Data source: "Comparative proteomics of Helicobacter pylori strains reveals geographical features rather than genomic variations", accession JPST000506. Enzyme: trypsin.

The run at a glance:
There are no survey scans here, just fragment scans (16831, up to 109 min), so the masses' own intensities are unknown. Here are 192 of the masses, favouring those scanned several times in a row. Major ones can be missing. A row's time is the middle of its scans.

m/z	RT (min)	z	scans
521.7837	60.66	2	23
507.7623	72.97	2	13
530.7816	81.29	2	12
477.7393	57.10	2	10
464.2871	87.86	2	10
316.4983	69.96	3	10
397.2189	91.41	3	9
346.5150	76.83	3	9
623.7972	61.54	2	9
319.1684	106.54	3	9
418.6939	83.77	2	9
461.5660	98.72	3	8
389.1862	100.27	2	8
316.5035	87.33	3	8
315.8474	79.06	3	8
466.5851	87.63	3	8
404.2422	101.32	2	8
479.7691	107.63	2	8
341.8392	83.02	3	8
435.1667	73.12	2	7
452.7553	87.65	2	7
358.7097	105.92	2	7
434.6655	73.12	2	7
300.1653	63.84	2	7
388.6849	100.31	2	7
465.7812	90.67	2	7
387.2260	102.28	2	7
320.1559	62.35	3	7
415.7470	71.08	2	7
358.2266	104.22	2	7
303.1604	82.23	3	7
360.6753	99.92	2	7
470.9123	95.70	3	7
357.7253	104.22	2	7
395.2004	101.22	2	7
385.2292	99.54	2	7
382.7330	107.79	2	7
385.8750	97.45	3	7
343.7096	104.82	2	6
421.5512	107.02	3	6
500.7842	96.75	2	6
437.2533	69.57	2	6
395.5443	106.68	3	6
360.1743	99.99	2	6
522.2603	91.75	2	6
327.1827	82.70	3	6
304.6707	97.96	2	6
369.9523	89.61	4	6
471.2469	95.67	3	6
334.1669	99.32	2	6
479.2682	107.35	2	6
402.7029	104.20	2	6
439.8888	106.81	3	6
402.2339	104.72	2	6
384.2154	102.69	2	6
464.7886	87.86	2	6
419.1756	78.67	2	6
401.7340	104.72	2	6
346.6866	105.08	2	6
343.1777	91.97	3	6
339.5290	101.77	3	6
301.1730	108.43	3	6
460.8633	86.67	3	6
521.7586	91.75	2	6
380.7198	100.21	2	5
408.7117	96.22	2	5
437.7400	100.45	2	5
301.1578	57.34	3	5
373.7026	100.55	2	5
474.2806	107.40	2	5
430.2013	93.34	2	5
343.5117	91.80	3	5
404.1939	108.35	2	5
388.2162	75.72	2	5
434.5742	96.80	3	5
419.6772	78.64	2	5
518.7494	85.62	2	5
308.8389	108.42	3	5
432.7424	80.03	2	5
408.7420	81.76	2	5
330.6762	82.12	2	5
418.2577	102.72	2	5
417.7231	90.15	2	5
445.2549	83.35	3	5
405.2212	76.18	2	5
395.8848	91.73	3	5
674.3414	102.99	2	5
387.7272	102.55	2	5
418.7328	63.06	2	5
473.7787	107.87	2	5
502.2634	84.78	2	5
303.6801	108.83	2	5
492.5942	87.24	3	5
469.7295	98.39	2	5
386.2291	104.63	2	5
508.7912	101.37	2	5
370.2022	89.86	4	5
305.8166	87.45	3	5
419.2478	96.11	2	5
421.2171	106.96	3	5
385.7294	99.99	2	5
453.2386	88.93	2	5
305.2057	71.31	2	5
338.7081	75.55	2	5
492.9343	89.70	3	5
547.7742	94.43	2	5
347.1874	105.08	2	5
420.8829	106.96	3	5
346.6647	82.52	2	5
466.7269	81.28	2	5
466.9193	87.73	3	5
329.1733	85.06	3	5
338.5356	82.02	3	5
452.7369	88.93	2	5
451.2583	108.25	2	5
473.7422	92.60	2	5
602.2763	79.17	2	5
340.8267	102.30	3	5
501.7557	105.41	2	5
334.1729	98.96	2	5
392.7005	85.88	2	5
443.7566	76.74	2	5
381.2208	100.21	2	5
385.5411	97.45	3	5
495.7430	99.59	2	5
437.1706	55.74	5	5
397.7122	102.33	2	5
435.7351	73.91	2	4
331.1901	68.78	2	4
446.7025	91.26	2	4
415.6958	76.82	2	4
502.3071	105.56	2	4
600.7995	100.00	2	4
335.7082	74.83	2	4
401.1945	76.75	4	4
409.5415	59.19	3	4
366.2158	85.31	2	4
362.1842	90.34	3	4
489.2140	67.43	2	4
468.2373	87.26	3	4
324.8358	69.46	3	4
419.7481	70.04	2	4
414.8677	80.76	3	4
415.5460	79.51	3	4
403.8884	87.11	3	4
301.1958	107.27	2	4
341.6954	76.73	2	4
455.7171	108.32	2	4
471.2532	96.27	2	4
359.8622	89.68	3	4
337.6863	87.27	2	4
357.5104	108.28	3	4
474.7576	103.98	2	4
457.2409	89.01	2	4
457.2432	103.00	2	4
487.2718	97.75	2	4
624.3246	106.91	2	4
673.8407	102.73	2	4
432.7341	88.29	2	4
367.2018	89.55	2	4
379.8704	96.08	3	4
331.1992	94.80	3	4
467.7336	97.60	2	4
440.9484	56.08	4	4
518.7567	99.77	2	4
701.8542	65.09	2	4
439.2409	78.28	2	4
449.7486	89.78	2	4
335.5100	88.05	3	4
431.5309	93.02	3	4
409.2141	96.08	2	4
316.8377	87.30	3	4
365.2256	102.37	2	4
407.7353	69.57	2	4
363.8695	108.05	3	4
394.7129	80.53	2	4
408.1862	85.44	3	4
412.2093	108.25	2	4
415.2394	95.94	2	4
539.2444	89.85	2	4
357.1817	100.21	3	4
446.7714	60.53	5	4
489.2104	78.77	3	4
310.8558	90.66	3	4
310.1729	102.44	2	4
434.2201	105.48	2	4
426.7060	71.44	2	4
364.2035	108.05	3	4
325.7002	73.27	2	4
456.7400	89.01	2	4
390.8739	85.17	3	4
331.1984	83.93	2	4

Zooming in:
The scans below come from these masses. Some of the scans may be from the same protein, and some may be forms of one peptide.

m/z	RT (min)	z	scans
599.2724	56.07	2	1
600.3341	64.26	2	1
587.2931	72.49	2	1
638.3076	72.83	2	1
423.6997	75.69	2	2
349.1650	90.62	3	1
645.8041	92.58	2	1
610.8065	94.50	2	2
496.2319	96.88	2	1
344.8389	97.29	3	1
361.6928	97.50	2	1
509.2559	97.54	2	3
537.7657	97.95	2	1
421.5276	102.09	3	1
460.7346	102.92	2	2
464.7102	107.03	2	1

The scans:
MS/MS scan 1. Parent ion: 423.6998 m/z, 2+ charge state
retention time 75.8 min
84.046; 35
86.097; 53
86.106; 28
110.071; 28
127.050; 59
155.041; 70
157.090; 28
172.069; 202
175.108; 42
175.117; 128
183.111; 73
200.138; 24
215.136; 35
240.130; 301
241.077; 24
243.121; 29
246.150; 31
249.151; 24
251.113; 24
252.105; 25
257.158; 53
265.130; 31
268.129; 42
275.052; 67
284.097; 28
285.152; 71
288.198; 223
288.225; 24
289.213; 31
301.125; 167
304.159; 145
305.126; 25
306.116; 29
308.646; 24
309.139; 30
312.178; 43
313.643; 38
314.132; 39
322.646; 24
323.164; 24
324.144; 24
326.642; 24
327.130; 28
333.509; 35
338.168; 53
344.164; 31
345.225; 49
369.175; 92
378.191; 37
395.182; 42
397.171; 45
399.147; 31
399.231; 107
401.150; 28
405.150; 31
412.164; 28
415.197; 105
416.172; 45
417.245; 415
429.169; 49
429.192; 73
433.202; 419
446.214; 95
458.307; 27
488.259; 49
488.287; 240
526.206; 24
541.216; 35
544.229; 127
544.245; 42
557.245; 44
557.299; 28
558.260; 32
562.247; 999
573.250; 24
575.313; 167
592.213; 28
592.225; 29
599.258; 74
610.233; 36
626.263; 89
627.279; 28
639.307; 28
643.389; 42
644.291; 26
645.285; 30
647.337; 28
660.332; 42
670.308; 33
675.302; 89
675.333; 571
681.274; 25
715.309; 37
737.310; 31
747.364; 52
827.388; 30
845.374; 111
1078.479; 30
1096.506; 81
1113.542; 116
Ranked matches:
  GNIEEER, 98%
From: Glutathionylspermidine synthase family protein (F7218_00660, A0A7K1NCX4)
Assigned peaks: 86.097: imm L/I, 172.069: b(2), 175.117: y(1), 257.158: a(3), 268.129: b(3)-NH3, 285.152: b(3), 304.159: y(2), 338.168: y(5)++, 395.182: y(6)++, 397.171: b(4)-NH3, 415.197: y(3)-H2O, 416.172: y(3)-NH3, 433.202: y(3), 526.206: b(5)-NH3, 544.229: y(4)-H2O, 562.247: y(4), 675.333: y(5)

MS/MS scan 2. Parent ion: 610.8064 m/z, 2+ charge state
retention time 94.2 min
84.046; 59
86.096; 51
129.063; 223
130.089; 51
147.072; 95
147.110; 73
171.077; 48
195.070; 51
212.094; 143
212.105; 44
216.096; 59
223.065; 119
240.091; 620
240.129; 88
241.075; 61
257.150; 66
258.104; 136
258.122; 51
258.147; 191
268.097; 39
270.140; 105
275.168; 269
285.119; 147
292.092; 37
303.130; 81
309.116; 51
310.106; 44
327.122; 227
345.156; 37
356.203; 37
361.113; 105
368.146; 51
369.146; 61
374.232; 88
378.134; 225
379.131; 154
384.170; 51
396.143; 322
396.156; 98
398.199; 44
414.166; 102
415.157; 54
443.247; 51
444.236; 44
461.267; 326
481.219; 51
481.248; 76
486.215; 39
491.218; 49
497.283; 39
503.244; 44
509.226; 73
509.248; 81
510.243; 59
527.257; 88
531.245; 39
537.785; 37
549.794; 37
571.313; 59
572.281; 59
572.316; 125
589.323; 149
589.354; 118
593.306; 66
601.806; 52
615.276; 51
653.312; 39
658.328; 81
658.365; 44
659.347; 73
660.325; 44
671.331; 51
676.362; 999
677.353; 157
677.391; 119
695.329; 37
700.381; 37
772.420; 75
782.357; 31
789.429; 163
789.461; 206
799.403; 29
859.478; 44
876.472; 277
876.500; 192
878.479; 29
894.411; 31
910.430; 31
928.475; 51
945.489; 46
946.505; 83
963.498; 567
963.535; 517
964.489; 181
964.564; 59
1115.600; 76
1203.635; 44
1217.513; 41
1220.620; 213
Ranked matches:
  EQSSLSQSVQK, 99%
From: UPF0323 lipoprotein HP_0232 (HP_0232, O25018) (or a close relative)
Assigned peaks: 86.096: imm L/I, 147.110: y(1), 240.091: b(2)-H2O, 241.075: b(2)-NH3, 258.104: b(2), 258.147: y(2)-NH3, 275.168: y(2), 327.122: b(3)-H2O, 374.232: y(3), 414.166: b(4)-H2O, 443.247: y(4)-H2O, 444.236: y(4)-NH3, 461.267: y(4), 537.785: y(10)-NH3++, 571.313: y(5)-H2O, 589.323: y(5), 601.806: parent-H2O++, 659.347: y(6)-NH3, 676.362: y(6), 772.420: y(7)-NH3, 789.429: y(7), 876.472: y(8), 945.489: y(9)-H2O, 963.498: y(9)

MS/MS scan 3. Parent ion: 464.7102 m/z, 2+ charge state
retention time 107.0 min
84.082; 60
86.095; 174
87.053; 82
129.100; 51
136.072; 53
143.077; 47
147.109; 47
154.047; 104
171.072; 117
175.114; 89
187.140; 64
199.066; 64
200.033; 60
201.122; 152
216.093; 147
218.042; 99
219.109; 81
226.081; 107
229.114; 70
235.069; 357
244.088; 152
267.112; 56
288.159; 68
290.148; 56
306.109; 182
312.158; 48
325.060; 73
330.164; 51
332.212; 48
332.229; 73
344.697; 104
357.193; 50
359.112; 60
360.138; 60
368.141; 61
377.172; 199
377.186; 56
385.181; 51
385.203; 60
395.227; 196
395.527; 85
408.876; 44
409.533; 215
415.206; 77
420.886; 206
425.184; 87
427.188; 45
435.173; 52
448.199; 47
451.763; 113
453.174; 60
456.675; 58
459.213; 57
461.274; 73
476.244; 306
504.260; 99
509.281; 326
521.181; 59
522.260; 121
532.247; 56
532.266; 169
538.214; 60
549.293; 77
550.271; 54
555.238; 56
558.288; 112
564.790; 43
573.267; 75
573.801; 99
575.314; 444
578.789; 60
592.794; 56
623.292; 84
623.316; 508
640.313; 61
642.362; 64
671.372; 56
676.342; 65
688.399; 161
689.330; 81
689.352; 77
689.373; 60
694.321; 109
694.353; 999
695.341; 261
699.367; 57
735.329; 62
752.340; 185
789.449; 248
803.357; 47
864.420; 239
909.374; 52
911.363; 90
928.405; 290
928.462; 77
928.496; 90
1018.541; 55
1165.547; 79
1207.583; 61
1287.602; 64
Ranked matches:
  SM[Oxidation]AFVSDR, 99%
From: Tol-Pal system protein TolB (tolB, O25751)
Assigned peaks: 175.114: y(1), 235.069: b(2), 290.148: y(2), 306.109: b(3), 312.158: y(5)++, 377.172: y(3), 425.184: a(4), 435.173: b(4)-H2O, 453.174: b(4), 459.213: y(4)-NH3, 476.244: y(4), 623.316: y(5), 676.342: y(6)-H2O, 694.353: y(6)

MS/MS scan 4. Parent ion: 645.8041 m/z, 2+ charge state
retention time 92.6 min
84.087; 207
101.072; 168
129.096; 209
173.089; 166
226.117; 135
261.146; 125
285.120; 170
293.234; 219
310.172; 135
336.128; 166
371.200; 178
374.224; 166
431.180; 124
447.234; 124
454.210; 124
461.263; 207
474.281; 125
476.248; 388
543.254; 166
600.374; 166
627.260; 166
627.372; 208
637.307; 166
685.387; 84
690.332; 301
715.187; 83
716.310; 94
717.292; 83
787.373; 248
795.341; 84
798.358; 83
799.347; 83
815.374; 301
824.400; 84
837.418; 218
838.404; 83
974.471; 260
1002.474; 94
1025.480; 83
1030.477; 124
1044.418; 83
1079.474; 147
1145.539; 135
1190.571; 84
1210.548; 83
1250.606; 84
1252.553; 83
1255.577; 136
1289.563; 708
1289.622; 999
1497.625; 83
Ranked matches:
  TSQHFDVSQNK, 99%
From: Tol-Pal system protein TolB (tolB, O25751)
Assigned peaks: 101.072: imm Q, 454.210: b(4), 476.248: y(4), 543.254: y(9)-NH3++, 637.307: parent-NH3++, 690.332: y(6), 716.310: b(6), 798.358: b(7)-NH3, 815.374: b(7), 837.418: y(7), 974.471: y(8), 1002.474: a(9), 1030.477: b(9)

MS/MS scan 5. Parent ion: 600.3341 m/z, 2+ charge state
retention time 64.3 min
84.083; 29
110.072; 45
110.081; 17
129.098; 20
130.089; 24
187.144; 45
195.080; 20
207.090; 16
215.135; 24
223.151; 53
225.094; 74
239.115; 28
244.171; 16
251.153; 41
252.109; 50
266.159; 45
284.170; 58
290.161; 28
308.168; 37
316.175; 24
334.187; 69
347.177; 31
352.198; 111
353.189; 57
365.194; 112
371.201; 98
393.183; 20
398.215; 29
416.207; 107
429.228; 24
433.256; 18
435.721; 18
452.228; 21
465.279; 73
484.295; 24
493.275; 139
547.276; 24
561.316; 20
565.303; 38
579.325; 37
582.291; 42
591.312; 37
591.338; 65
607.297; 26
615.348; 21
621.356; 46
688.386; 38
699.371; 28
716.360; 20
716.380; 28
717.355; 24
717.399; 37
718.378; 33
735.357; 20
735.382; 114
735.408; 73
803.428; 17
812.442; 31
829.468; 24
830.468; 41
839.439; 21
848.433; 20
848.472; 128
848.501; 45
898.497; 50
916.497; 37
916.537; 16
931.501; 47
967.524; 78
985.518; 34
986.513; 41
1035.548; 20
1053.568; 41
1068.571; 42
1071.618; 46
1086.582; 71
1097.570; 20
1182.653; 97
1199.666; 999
Ranked matches:
  LTHINHISHK, 99%
From: Competence protein (AA977_05750, A0A1A9HD40)
Assigned peaks: 110.072: imm H, 187.144: a(2), 215.135: b(2), 266.159: y(2)-H2O, 284.170: y(2), 290.161: b(5)++, 334.187: b(3)-H2O, 352.198: b(3), 353.189: y(3)-H2O, 365.194: internal HIN, 371.201: y(3), 465.279: b(4), 484.295: y(4), 493.275: y(8)++, 561.316: b(5)-H2O, 579.325: b(5), 591.338: parent-H2O++, 621.356: y(5), 688.386: a(6), 716.380: b(6), 735.382: y(6), 812.442: b(7)-NH3, 829.468: b(7), 830.468: y(7)-H2O, 848.472: y(7), 898.497: b(8)-H2O, 916.497: b(8), 967.524: y(8)-H2O, 985.518: y(8), 986.513: y(8) 13C, 1035.548: b(9)-H2O, 1053.568: b(9), 1068.571: y(9)-H2O, 1086.582: y(9), 1199.666: parent

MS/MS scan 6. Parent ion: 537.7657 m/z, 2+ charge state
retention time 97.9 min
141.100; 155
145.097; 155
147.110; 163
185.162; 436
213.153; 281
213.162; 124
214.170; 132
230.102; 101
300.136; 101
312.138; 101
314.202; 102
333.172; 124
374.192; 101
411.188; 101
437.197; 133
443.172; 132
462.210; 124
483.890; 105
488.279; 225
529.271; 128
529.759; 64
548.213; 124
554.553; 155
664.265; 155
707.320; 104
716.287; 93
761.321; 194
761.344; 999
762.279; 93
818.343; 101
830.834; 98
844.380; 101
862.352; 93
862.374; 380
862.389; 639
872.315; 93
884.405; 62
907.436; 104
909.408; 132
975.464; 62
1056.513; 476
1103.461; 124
Ranked matches:
  VLTPSDEE[Carbamidomethyl]K, 70%
From: Uncharacterized protein (CV728_00380, A0A0B2EVQ1), if the peptide is right
Assigned peaks: 147.110: y(1), 185.162: a(2), 213.162: b(2), 314.202: b(3), 333.172: y(2), 462.210: y(3), 664.265: y(5), 761.321: y(6), 844.380: y(7)-H2O, 862.374: y(7), 975.464: y(8)

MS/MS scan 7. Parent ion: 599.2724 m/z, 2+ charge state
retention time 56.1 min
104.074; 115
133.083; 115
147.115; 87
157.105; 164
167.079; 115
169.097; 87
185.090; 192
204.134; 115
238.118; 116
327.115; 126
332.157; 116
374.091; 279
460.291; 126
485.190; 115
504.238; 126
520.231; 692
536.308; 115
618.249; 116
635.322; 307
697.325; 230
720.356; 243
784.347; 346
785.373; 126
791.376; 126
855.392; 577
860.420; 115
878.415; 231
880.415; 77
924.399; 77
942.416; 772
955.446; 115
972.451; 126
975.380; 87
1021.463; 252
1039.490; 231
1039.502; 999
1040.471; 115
Ranked matches:
  SAPSASSM[Oxidation]GTASK, 99%
From: a variant or close relative of UPF0323 lipoprotein HP_0232 (HP_0232, O25018)
Assigned peaks: 147.115: y(1), 169.097: internal AP, 238.118: b(3)-H2O, 520.231: y(11)++, 697.325: y(7), 720.356: y(8)-CH4SO, 784.347: y(8), 855.392: y(9), 924.399: y(10)-H2O, 942.416: y(10), 1021.463: y(11)-H2O, 1039.490: y(11)

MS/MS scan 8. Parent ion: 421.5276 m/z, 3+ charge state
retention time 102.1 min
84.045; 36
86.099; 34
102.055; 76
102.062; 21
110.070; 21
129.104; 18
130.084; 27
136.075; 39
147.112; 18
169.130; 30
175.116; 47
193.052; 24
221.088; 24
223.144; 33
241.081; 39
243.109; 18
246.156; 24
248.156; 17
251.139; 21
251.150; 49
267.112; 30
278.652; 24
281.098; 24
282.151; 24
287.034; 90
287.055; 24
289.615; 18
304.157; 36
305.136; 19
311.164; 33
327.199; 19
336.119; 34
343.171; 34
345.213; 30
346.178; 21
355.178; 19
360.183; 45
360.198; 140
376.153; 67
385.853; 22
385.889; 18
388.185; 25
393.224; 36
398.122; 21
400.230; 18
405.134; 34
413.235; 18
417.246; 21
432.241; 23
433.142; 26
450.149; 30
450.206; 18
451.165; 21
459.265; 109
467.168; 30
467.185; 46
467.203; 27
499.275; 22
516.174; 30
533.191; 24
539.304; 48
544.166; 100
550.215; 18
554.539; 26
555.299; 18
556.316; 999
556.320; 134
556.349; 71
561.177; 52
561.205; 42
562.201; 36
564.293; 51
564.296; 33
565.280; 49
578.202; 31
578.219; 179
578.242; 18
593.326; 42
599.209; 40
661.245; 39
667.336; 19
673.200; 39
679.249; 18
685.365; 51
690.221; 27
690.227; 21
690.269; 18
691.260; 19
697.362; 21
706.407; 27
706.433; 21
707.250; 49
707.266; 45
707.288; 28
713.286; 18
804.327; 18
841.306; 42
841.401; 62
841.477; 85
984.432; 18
Ranked matches:
  YGDNQEPVNAR, 99%
From: TonB-dependent receptor family protein (F7218_04630, A0A7K1P0Z6)
Assigned peaks: 84.045: imm E-H2O, 102.055: imm E, 136.075: imm Y, 175.116: y(1), 221.088: b(2), 246.156: y(2), 336.119: b(3), 343.171: y(3)-NH3, 360.198: y(3), 433.142: b(4)-NH3, 459.265: y(4), 539.304: y(5)-NH3, 556.320: y(5), 561.205: b(5)-NH3, 578.219: b(5), 685.365: y(6), 690.227: b(6)-NH3, 707.266: b(6), 804.327: b(7)
Probable second peptide in the scan: HLFTPTK/2 at m/z 422.24, with 147.112: y(1), 251.150: b(2), 345.213: y(3), 593.326: y(5), 697.362: b(6), 706.407: y(6)

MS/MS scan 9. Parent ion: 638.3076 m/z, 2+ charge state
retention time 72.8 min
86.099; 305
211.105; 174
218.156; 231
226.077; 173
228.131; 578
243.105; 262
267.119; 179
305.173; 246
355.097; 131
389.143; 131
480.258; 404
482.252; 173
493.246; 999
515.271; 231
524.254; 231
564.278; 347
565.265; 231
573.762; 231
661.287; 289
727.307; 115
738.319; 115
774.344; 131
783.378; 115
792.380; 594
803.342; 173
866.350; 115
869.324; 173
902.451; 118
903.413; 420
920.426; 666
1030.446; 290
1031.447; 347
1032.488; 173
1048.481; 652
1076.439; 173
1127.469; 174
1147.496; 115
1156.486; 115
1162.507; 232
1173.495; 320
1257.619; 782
Ranked matches:
  INQQNNAGMSAK, 99%
From: Phospho-N-acetylmuramoyl-pentapeptide-transferase (mraY, Q9ZLY1)
Assigned peaks: 86.099: imm L/I, 211.105: b(2)-NH3, 228.131: b(2), 493.246: y(5), 564.278: y(6), 661.287: y(7)-NH3, 774.344: y(8)-H2O, 783.378: b(7), 792.380: y(8), 903.413: y(9)-NH3, 920.426: y(9), 1031.447: y(10)-NH3, 1048.481: y(10), 1162.507: y(11)

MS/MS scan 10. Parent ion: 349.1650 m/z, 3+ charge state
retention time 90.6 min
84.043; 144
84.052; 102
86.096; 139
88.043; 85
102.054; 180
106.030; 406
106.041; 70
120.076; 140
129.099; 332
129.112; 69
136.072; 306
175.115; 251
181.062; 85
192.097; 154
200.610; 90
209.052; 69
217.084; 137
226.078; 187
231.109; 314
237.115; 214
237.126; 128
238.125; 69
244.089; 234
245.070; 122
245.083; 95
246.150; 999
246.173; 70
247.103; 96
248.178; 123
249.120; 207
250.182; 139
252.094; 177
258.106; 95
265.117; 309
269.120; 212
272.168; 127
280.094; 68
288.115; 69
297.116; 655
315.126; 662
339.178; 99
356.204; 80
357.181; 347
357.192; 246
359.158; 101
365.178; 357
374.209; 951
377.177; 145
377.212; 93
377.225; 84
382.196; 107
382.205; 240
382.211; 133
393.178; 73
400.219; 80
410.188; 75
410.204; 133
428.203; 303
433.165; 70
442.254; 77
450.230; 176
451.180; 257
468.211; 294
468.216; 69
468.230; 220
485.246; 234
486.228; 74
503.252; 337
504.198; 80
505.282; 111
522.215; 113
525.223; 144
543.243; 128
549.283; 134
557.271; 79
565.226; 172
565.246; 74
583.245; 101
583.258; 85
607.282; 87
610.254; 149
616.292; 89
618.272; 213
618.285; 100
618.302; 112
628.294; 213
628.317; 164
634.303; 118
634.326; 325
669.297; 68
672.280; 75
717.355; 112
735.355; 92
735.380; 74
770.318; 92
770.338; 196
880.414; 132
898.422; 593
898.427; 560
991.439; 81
Ranked matches:
  ENAIDEQAR, 98%
From: Competence protein (AA977_05750, A0A1A9HD40)
Assigned peaks: 84.043: imm E-H2O, 86.096: imm L/I, 102.054: a(1), 129.112: imm R, 175.115: y(1), 226.078: b(2)-H2O, 244.089: b(2), 246.150: y(2), 297.116: b(3)-H2O, 315.126: b(3), 357.181: y(6)-H2O++, 357.192: y(3)-NH3, 374.209: y(3), 410.204: b(4)-H2O, 428.203: b(4), 485.246: y(4)-H2O, 486.228: y(4)-NH3, 503.252: y(4), 525.223: b(5)-H2O, 543.243: b(5), 618.285: y(5), 672.280: b(6), 898.427: y(8)-H2O

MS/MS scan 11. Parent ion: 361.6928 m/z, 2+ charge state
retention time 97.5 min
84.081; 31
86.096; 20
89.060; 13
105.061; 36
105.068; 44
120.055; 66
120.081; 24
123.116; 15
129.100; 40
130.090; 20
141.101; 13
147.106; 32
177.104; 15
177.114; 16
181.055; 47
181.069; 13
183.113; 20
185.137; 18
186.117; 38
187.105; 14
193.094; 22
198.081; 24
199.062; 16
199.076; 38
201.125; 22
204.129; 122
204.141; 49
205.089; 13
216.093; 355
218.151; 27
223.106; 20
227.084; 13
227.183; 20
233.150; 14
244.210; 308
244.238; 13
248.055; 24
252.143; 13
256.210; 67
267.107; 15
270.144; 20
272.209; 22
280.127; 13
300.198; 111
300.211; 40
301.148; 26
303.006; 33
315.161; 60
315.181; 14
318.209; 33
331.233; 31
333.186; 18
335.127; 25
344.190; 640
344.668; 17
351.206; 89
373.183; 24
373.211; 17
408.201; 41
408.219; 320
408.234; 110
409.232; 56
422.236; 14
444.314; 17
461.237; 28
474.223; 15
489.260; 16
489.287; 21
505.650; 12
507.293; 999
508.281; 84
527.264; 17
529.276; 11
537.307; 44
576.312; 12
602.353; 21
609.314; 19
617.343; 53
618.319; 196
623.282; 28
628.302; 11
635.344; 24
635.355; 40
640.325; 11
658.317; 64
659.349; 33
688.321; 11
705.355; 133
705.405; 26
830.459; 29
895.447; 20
Ranked matches:
  SQVGFGK, 50%
From: ATP-binding protein (DD751_04330, A0A496H5W0), if the peptide is right
Assigned peaks: 84.081: imm K-NH3, 120.081: imm F, 187.105: y(2)-NH3, 315.161: b(3), 351.206: y(3), 408.219: y(4), 507.293: y(5), 618.319: y(6)-NH3, 635.355: y(6)

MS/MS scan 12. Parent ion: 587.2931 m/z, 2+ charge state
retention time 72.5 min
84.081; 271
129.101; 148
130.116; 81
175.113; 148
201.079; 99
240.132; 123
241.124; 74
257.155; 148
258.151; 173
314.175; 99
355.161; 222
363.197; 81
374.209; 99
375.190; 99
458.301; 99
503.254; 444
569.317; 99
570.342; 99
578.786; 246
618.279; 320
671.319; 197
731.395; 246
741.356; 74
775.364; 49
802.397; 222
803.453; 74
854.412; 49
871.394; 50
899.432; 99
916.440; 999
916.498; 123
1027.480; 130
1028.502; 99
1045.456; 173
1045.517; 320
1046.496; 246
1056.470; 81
Against scan 10, the neutral mass is about 128.10 Da heavier. Recurring here: that scan's y(3), y(4) and y(5).
Ranked matches:
  KENAIDEQAR, 99%
From: Competence protein (AA977_05750, A0A1A9HD40)
Assigned peaks: 84.081: imm K-NH3, 240.132: b(2)-H2O, 355.161: b(3)-NH3, 374.209: y(3), 503.254: y(4), 578.786: parent-NH3++, 618.279: y(5), 802.397: y(7), 916.440: y(8), 1027.480: y(9)-H2O

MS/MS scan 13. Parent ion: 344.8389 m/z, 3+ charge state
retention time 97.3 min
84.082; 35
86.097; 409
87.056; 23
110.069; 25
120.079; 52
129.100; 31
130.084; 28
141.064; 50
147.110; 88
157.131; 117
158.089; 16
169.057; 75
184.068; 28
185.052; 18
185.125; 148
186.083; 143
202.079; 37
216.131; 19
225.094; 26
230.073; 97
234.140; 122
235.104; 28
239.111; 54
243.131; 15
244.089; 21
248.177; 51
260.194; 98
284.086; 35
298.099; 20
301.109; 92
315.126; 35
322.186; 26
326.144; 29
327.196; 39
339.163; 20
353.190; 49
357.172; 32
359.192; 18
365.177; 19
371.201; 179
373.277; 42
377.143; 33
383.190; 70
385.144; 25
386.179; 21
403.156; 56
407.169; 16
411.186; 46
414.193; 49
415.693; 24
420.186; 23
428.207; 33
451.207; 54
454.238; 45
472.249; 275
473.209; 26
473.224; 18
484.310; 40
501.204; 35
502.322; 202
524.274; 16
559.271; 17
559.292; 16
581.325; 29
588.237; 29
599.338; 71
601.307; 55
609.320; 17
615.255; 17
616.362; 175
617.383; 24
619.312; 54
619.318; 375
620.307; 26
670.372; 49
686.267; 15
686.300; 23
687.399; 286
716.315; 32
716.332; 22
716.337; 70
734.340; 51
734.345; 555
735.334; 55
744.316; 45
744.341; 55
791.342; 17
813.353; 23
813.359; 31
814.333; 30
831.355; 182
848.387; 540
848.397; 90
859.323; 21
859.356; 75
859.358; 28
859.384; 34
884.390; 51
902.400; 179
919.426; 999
Ranked matches:
  IANDFTHSK, 99%
From: Competence protein (AA977_05750, A0A1A9HD40)
Assigned peaks: 84.082: imm K-NH3, 86.097: imm L/I, 110.069: imm H, 120.079: imm F, 129.100: y(1)-H2O, 130.084: y(1)-NH3, 147.110: y(1), 157.131: a(2), 185.125: b(2), 216.131: y(2)-H2O, 234.140: y(2), 239.111: internal TH, 326.144: internal THS, 339.163: parent-NH3+++, 353.190: y(3)-H2O, 371.201: y(3), 377.143: internal NDF, 386.179: internal FTH, 414.193: b(4), 415.693: y(7)-H2O++, 451.207: y(8)-H2O++, 454.238: y(4)-H2O, 472.249: y(4), 473.209: internal FTHS, 501.204: internal DFTH, 601.307: y(5)-H2O, 619.318: y(5), 716.337: y(6)-H2O, 734.345: y(6), 831.355: y(7)-NH3, 848.387: y(7), 902.400: y(8)-NH3, 919.426: y(8)

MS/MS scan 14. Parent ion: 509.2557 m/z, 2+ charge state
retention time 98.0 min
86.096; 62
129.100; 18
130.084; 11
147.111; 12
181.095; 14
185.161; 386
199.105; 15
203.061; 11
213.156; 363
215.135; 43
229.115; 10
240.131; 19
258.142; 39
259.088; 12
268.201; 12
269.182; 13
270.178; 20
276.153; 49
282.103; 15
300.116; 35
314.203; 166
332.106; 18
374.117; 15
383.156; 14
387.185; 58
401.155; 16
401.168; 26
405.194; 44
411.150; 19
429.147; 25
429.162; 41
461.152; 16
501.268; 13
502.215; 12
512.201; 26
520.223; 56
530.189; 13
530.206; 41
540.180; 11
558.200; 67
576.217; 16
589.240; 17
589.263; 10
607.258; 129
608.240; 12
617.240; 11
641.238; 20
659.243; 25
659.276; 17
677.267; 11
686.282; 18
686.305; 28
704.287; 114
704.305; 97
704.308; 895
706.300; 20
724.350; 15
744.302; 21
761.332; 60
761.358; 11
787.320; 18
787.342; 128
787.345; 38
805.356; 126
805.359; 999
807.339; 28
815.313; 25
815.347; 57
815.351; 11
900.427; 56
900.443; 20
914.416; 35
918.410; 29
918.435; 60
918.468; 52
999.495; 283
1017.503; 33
Ranked matches:
  VLTPSDEEK, 99%
From: Uncharacterized protein (CV728_00380, A0A0B2EVQ1)
Assigned peaks: 86.096: imm L/I, 129.100: y(1)-H2O, 130.084: y(1)-NH3, 147.111: y(1), 181.095: internal TP-H2O, 185.161: a(2), 199.105: internal TP, 213.156: b(2), 258.142: y(2)-H2O, 259.088: internal EE, 276.153: y(2), 300.116: internal PSD, 314.203: b(3), 332.106: internal SDE, 374.117: internal DEE, 387.185: y(3)-H2O, 405.194: y(3), 502.215: y(4)-H2O, 520.223: y(4), 558.200: internal PSDEE, 589.240: y(5)-H2O, 607.258: y(5), 686.305: y(6)-H2O, 704.308: y(6), 724.350: b(7)-H2O, 787.345: y(7)-H2O, 805.359: y(7), 900.427: y(8)-H2O, 918.435: y(8), 1017.503: parent

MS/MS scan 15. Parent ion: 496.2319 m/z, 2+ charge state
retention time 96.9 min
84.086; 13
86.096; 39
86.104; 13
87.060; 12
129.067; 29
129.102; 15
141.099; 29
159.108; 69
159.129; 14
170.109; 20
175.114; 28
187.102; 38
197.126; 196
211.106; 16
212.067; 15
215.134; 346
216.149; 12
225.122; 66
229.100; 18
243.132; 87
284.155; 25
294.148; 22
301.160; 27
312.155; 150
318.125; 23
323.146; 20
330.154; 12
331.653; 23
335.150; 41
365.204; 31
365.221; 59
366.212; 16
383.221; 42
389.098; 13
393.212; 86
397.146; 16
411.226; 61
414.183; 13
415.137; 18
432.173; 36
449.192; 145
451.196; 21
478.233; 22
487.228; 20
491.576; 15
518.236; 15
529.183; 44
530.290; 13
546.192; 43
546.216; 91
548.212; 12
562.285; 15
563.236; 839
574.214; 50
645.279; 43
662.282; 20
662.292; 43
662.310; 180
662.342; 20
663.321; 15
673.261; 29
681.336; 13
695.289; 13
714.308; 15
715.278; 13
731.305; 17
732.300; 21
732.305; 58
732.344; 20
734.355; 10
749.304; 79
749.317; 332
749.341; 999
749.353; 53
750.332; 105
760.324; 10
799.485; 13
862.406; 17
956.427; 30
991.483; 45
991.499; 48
Ranked matches:
  EISVNNC[Carbamidomethyl]R, 99%
From: HrgA protein (HGK51_04165, A0ABD7CCY7)
Assigned peaks: 86.096: imm L/I, 225.122: b(2)-H2O, 243.132: b(2), 312.155: b(3)-H2O, 318.125: y(2)-NH3, 323.146: y(5)-NH3++, 331.653: y(5)++, 335.150: y(2), 411.226: b(4)-H2O, 432.173: y(3)-NH3, 449.192: y(3), 487.228: parent-H2O++, 546.216: y(4)-NH3, 563.236: y(4), 645.279: y(5)-NH3, 662.310: y(5), 732.305: y(6)-NH3, 749.341: y(6), 862.406: y(7)

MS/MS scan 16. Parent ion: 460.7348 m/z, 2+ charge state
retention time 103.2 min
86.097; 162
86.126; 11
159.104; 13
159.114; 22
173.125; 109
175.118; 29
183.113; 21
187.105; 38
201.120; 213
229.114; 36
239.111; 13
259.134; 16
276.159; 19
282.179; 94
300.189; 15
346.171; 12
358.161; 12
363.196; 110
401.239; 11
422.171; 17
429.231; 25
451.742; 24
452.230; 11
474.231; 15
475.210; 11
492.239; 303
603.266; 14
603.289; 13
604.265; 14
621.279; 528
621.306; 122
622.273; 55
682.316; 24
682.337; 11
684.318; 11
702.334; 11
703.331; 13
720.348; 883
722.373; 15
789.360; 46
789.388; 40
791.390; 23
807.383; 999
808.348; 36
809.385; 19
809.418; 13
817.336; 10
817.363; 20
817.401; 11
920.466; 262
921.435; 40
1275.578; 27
Ranked matches:
  ISVEESTR, 99%
From: UDP-glucose 4-epimerase (AM496_02940, A0ABD4B601)
Assigned peaks: 86.097: imm L/I, 173.125: a(2), 175.118: y(1), 183.113: b(2)-H2O, 187.105: internal SV, 201.120: b(2), 259.134: y(2)-NH3, 276.159: y(2), 282.179: b(3)-H2O, 300.189: b(3), 346.171: y(3)-NH3, 363.196: y(3), 401.239: a(4), 429.231: b(4), 474.231: y(4)-H2O, 475.210: y(4)-NH3, 492.239: y(4), 603.266: y(5)-H2O, 621.279: y(5), 702.334: y(6)-H2O, 703.331: y(6)-NH3, 720.348: y(6), 789.360: y(7)-H2O, 807.383: y(7), 920.466: parent

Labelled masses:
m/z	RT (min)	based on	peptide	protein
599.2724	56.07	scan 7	SAPSASSM[Oxidation]GTASK	a variant or close relative of HP_0232
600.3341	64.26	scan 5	LTHINHISHK	Competence protein (A0A1A9HD40)
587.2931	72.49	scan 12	KENAIDEQAR	Competence protein (A0A1A9HD40)
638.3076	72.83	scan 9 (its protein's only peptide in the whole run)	INQQNNAGMSAK	mraY (rests on one peptide)
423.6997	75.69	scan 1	GNIEEER	Glutathionylspermidine synthase family protein (A0A7K1NCX4)
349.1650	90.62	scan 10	ENAIDEQAR	Competence protein (A0A1A9HD40)
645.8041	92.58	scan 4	TSQHFDVSQNK	tolB
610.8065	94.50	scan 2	EQSSLSQSVQK	HP_0232 (or a close relative)
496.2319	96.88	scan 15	EISVNNC[Carbamidomethyl]R	HrgA protein (A0ABD7CCY7)
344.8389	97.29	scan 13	IANDFTHSK	Competence protein (A0A1A9HD40)
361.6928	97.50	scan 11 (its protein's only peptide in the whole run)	SQVGFGK (only a guess)	ATP-binding protein (A0A496H5W0), if the peptide is right (rests on one peptide)
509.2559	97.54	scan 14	VLTPSDEEK	Uncharacterized protein (A0A0B2EVQ1)
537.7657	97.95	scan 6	VLTPSDEE[Carbamidomethyl]K (uncertain)	Uncharacterized protein (A0A0B2EVQ1), if the peptide is right
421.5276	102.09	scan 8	YGDNQEPVNAR	TonB-dependent receptor family protein (A0A7K1P0Z6)
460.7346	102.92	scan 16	ISVEESTR	UDP-glucose 4-epimerase (A0ABD4B601)
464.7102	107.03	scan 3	SM[Oxidation]AFVSDR	tolB

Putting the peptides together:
- Scans 2 and 7: 2 peptides of UPF0323 lipoprotein HP_0232 (HP_0232, O25018) or of its close relatives.
- Scans 3 and 4: 2 peptides of Tol-Pal system protein TolB (tolB, O25751). These scans cover residues 59-69 and 287-294 of its 417 residues.
- Scans 5, 10, 12 and 13: 4 peptides of Competence protein (AA977_05750, A0A1A9HD40). These scans cover residues 5-23 and 48-57 of its 183 residues.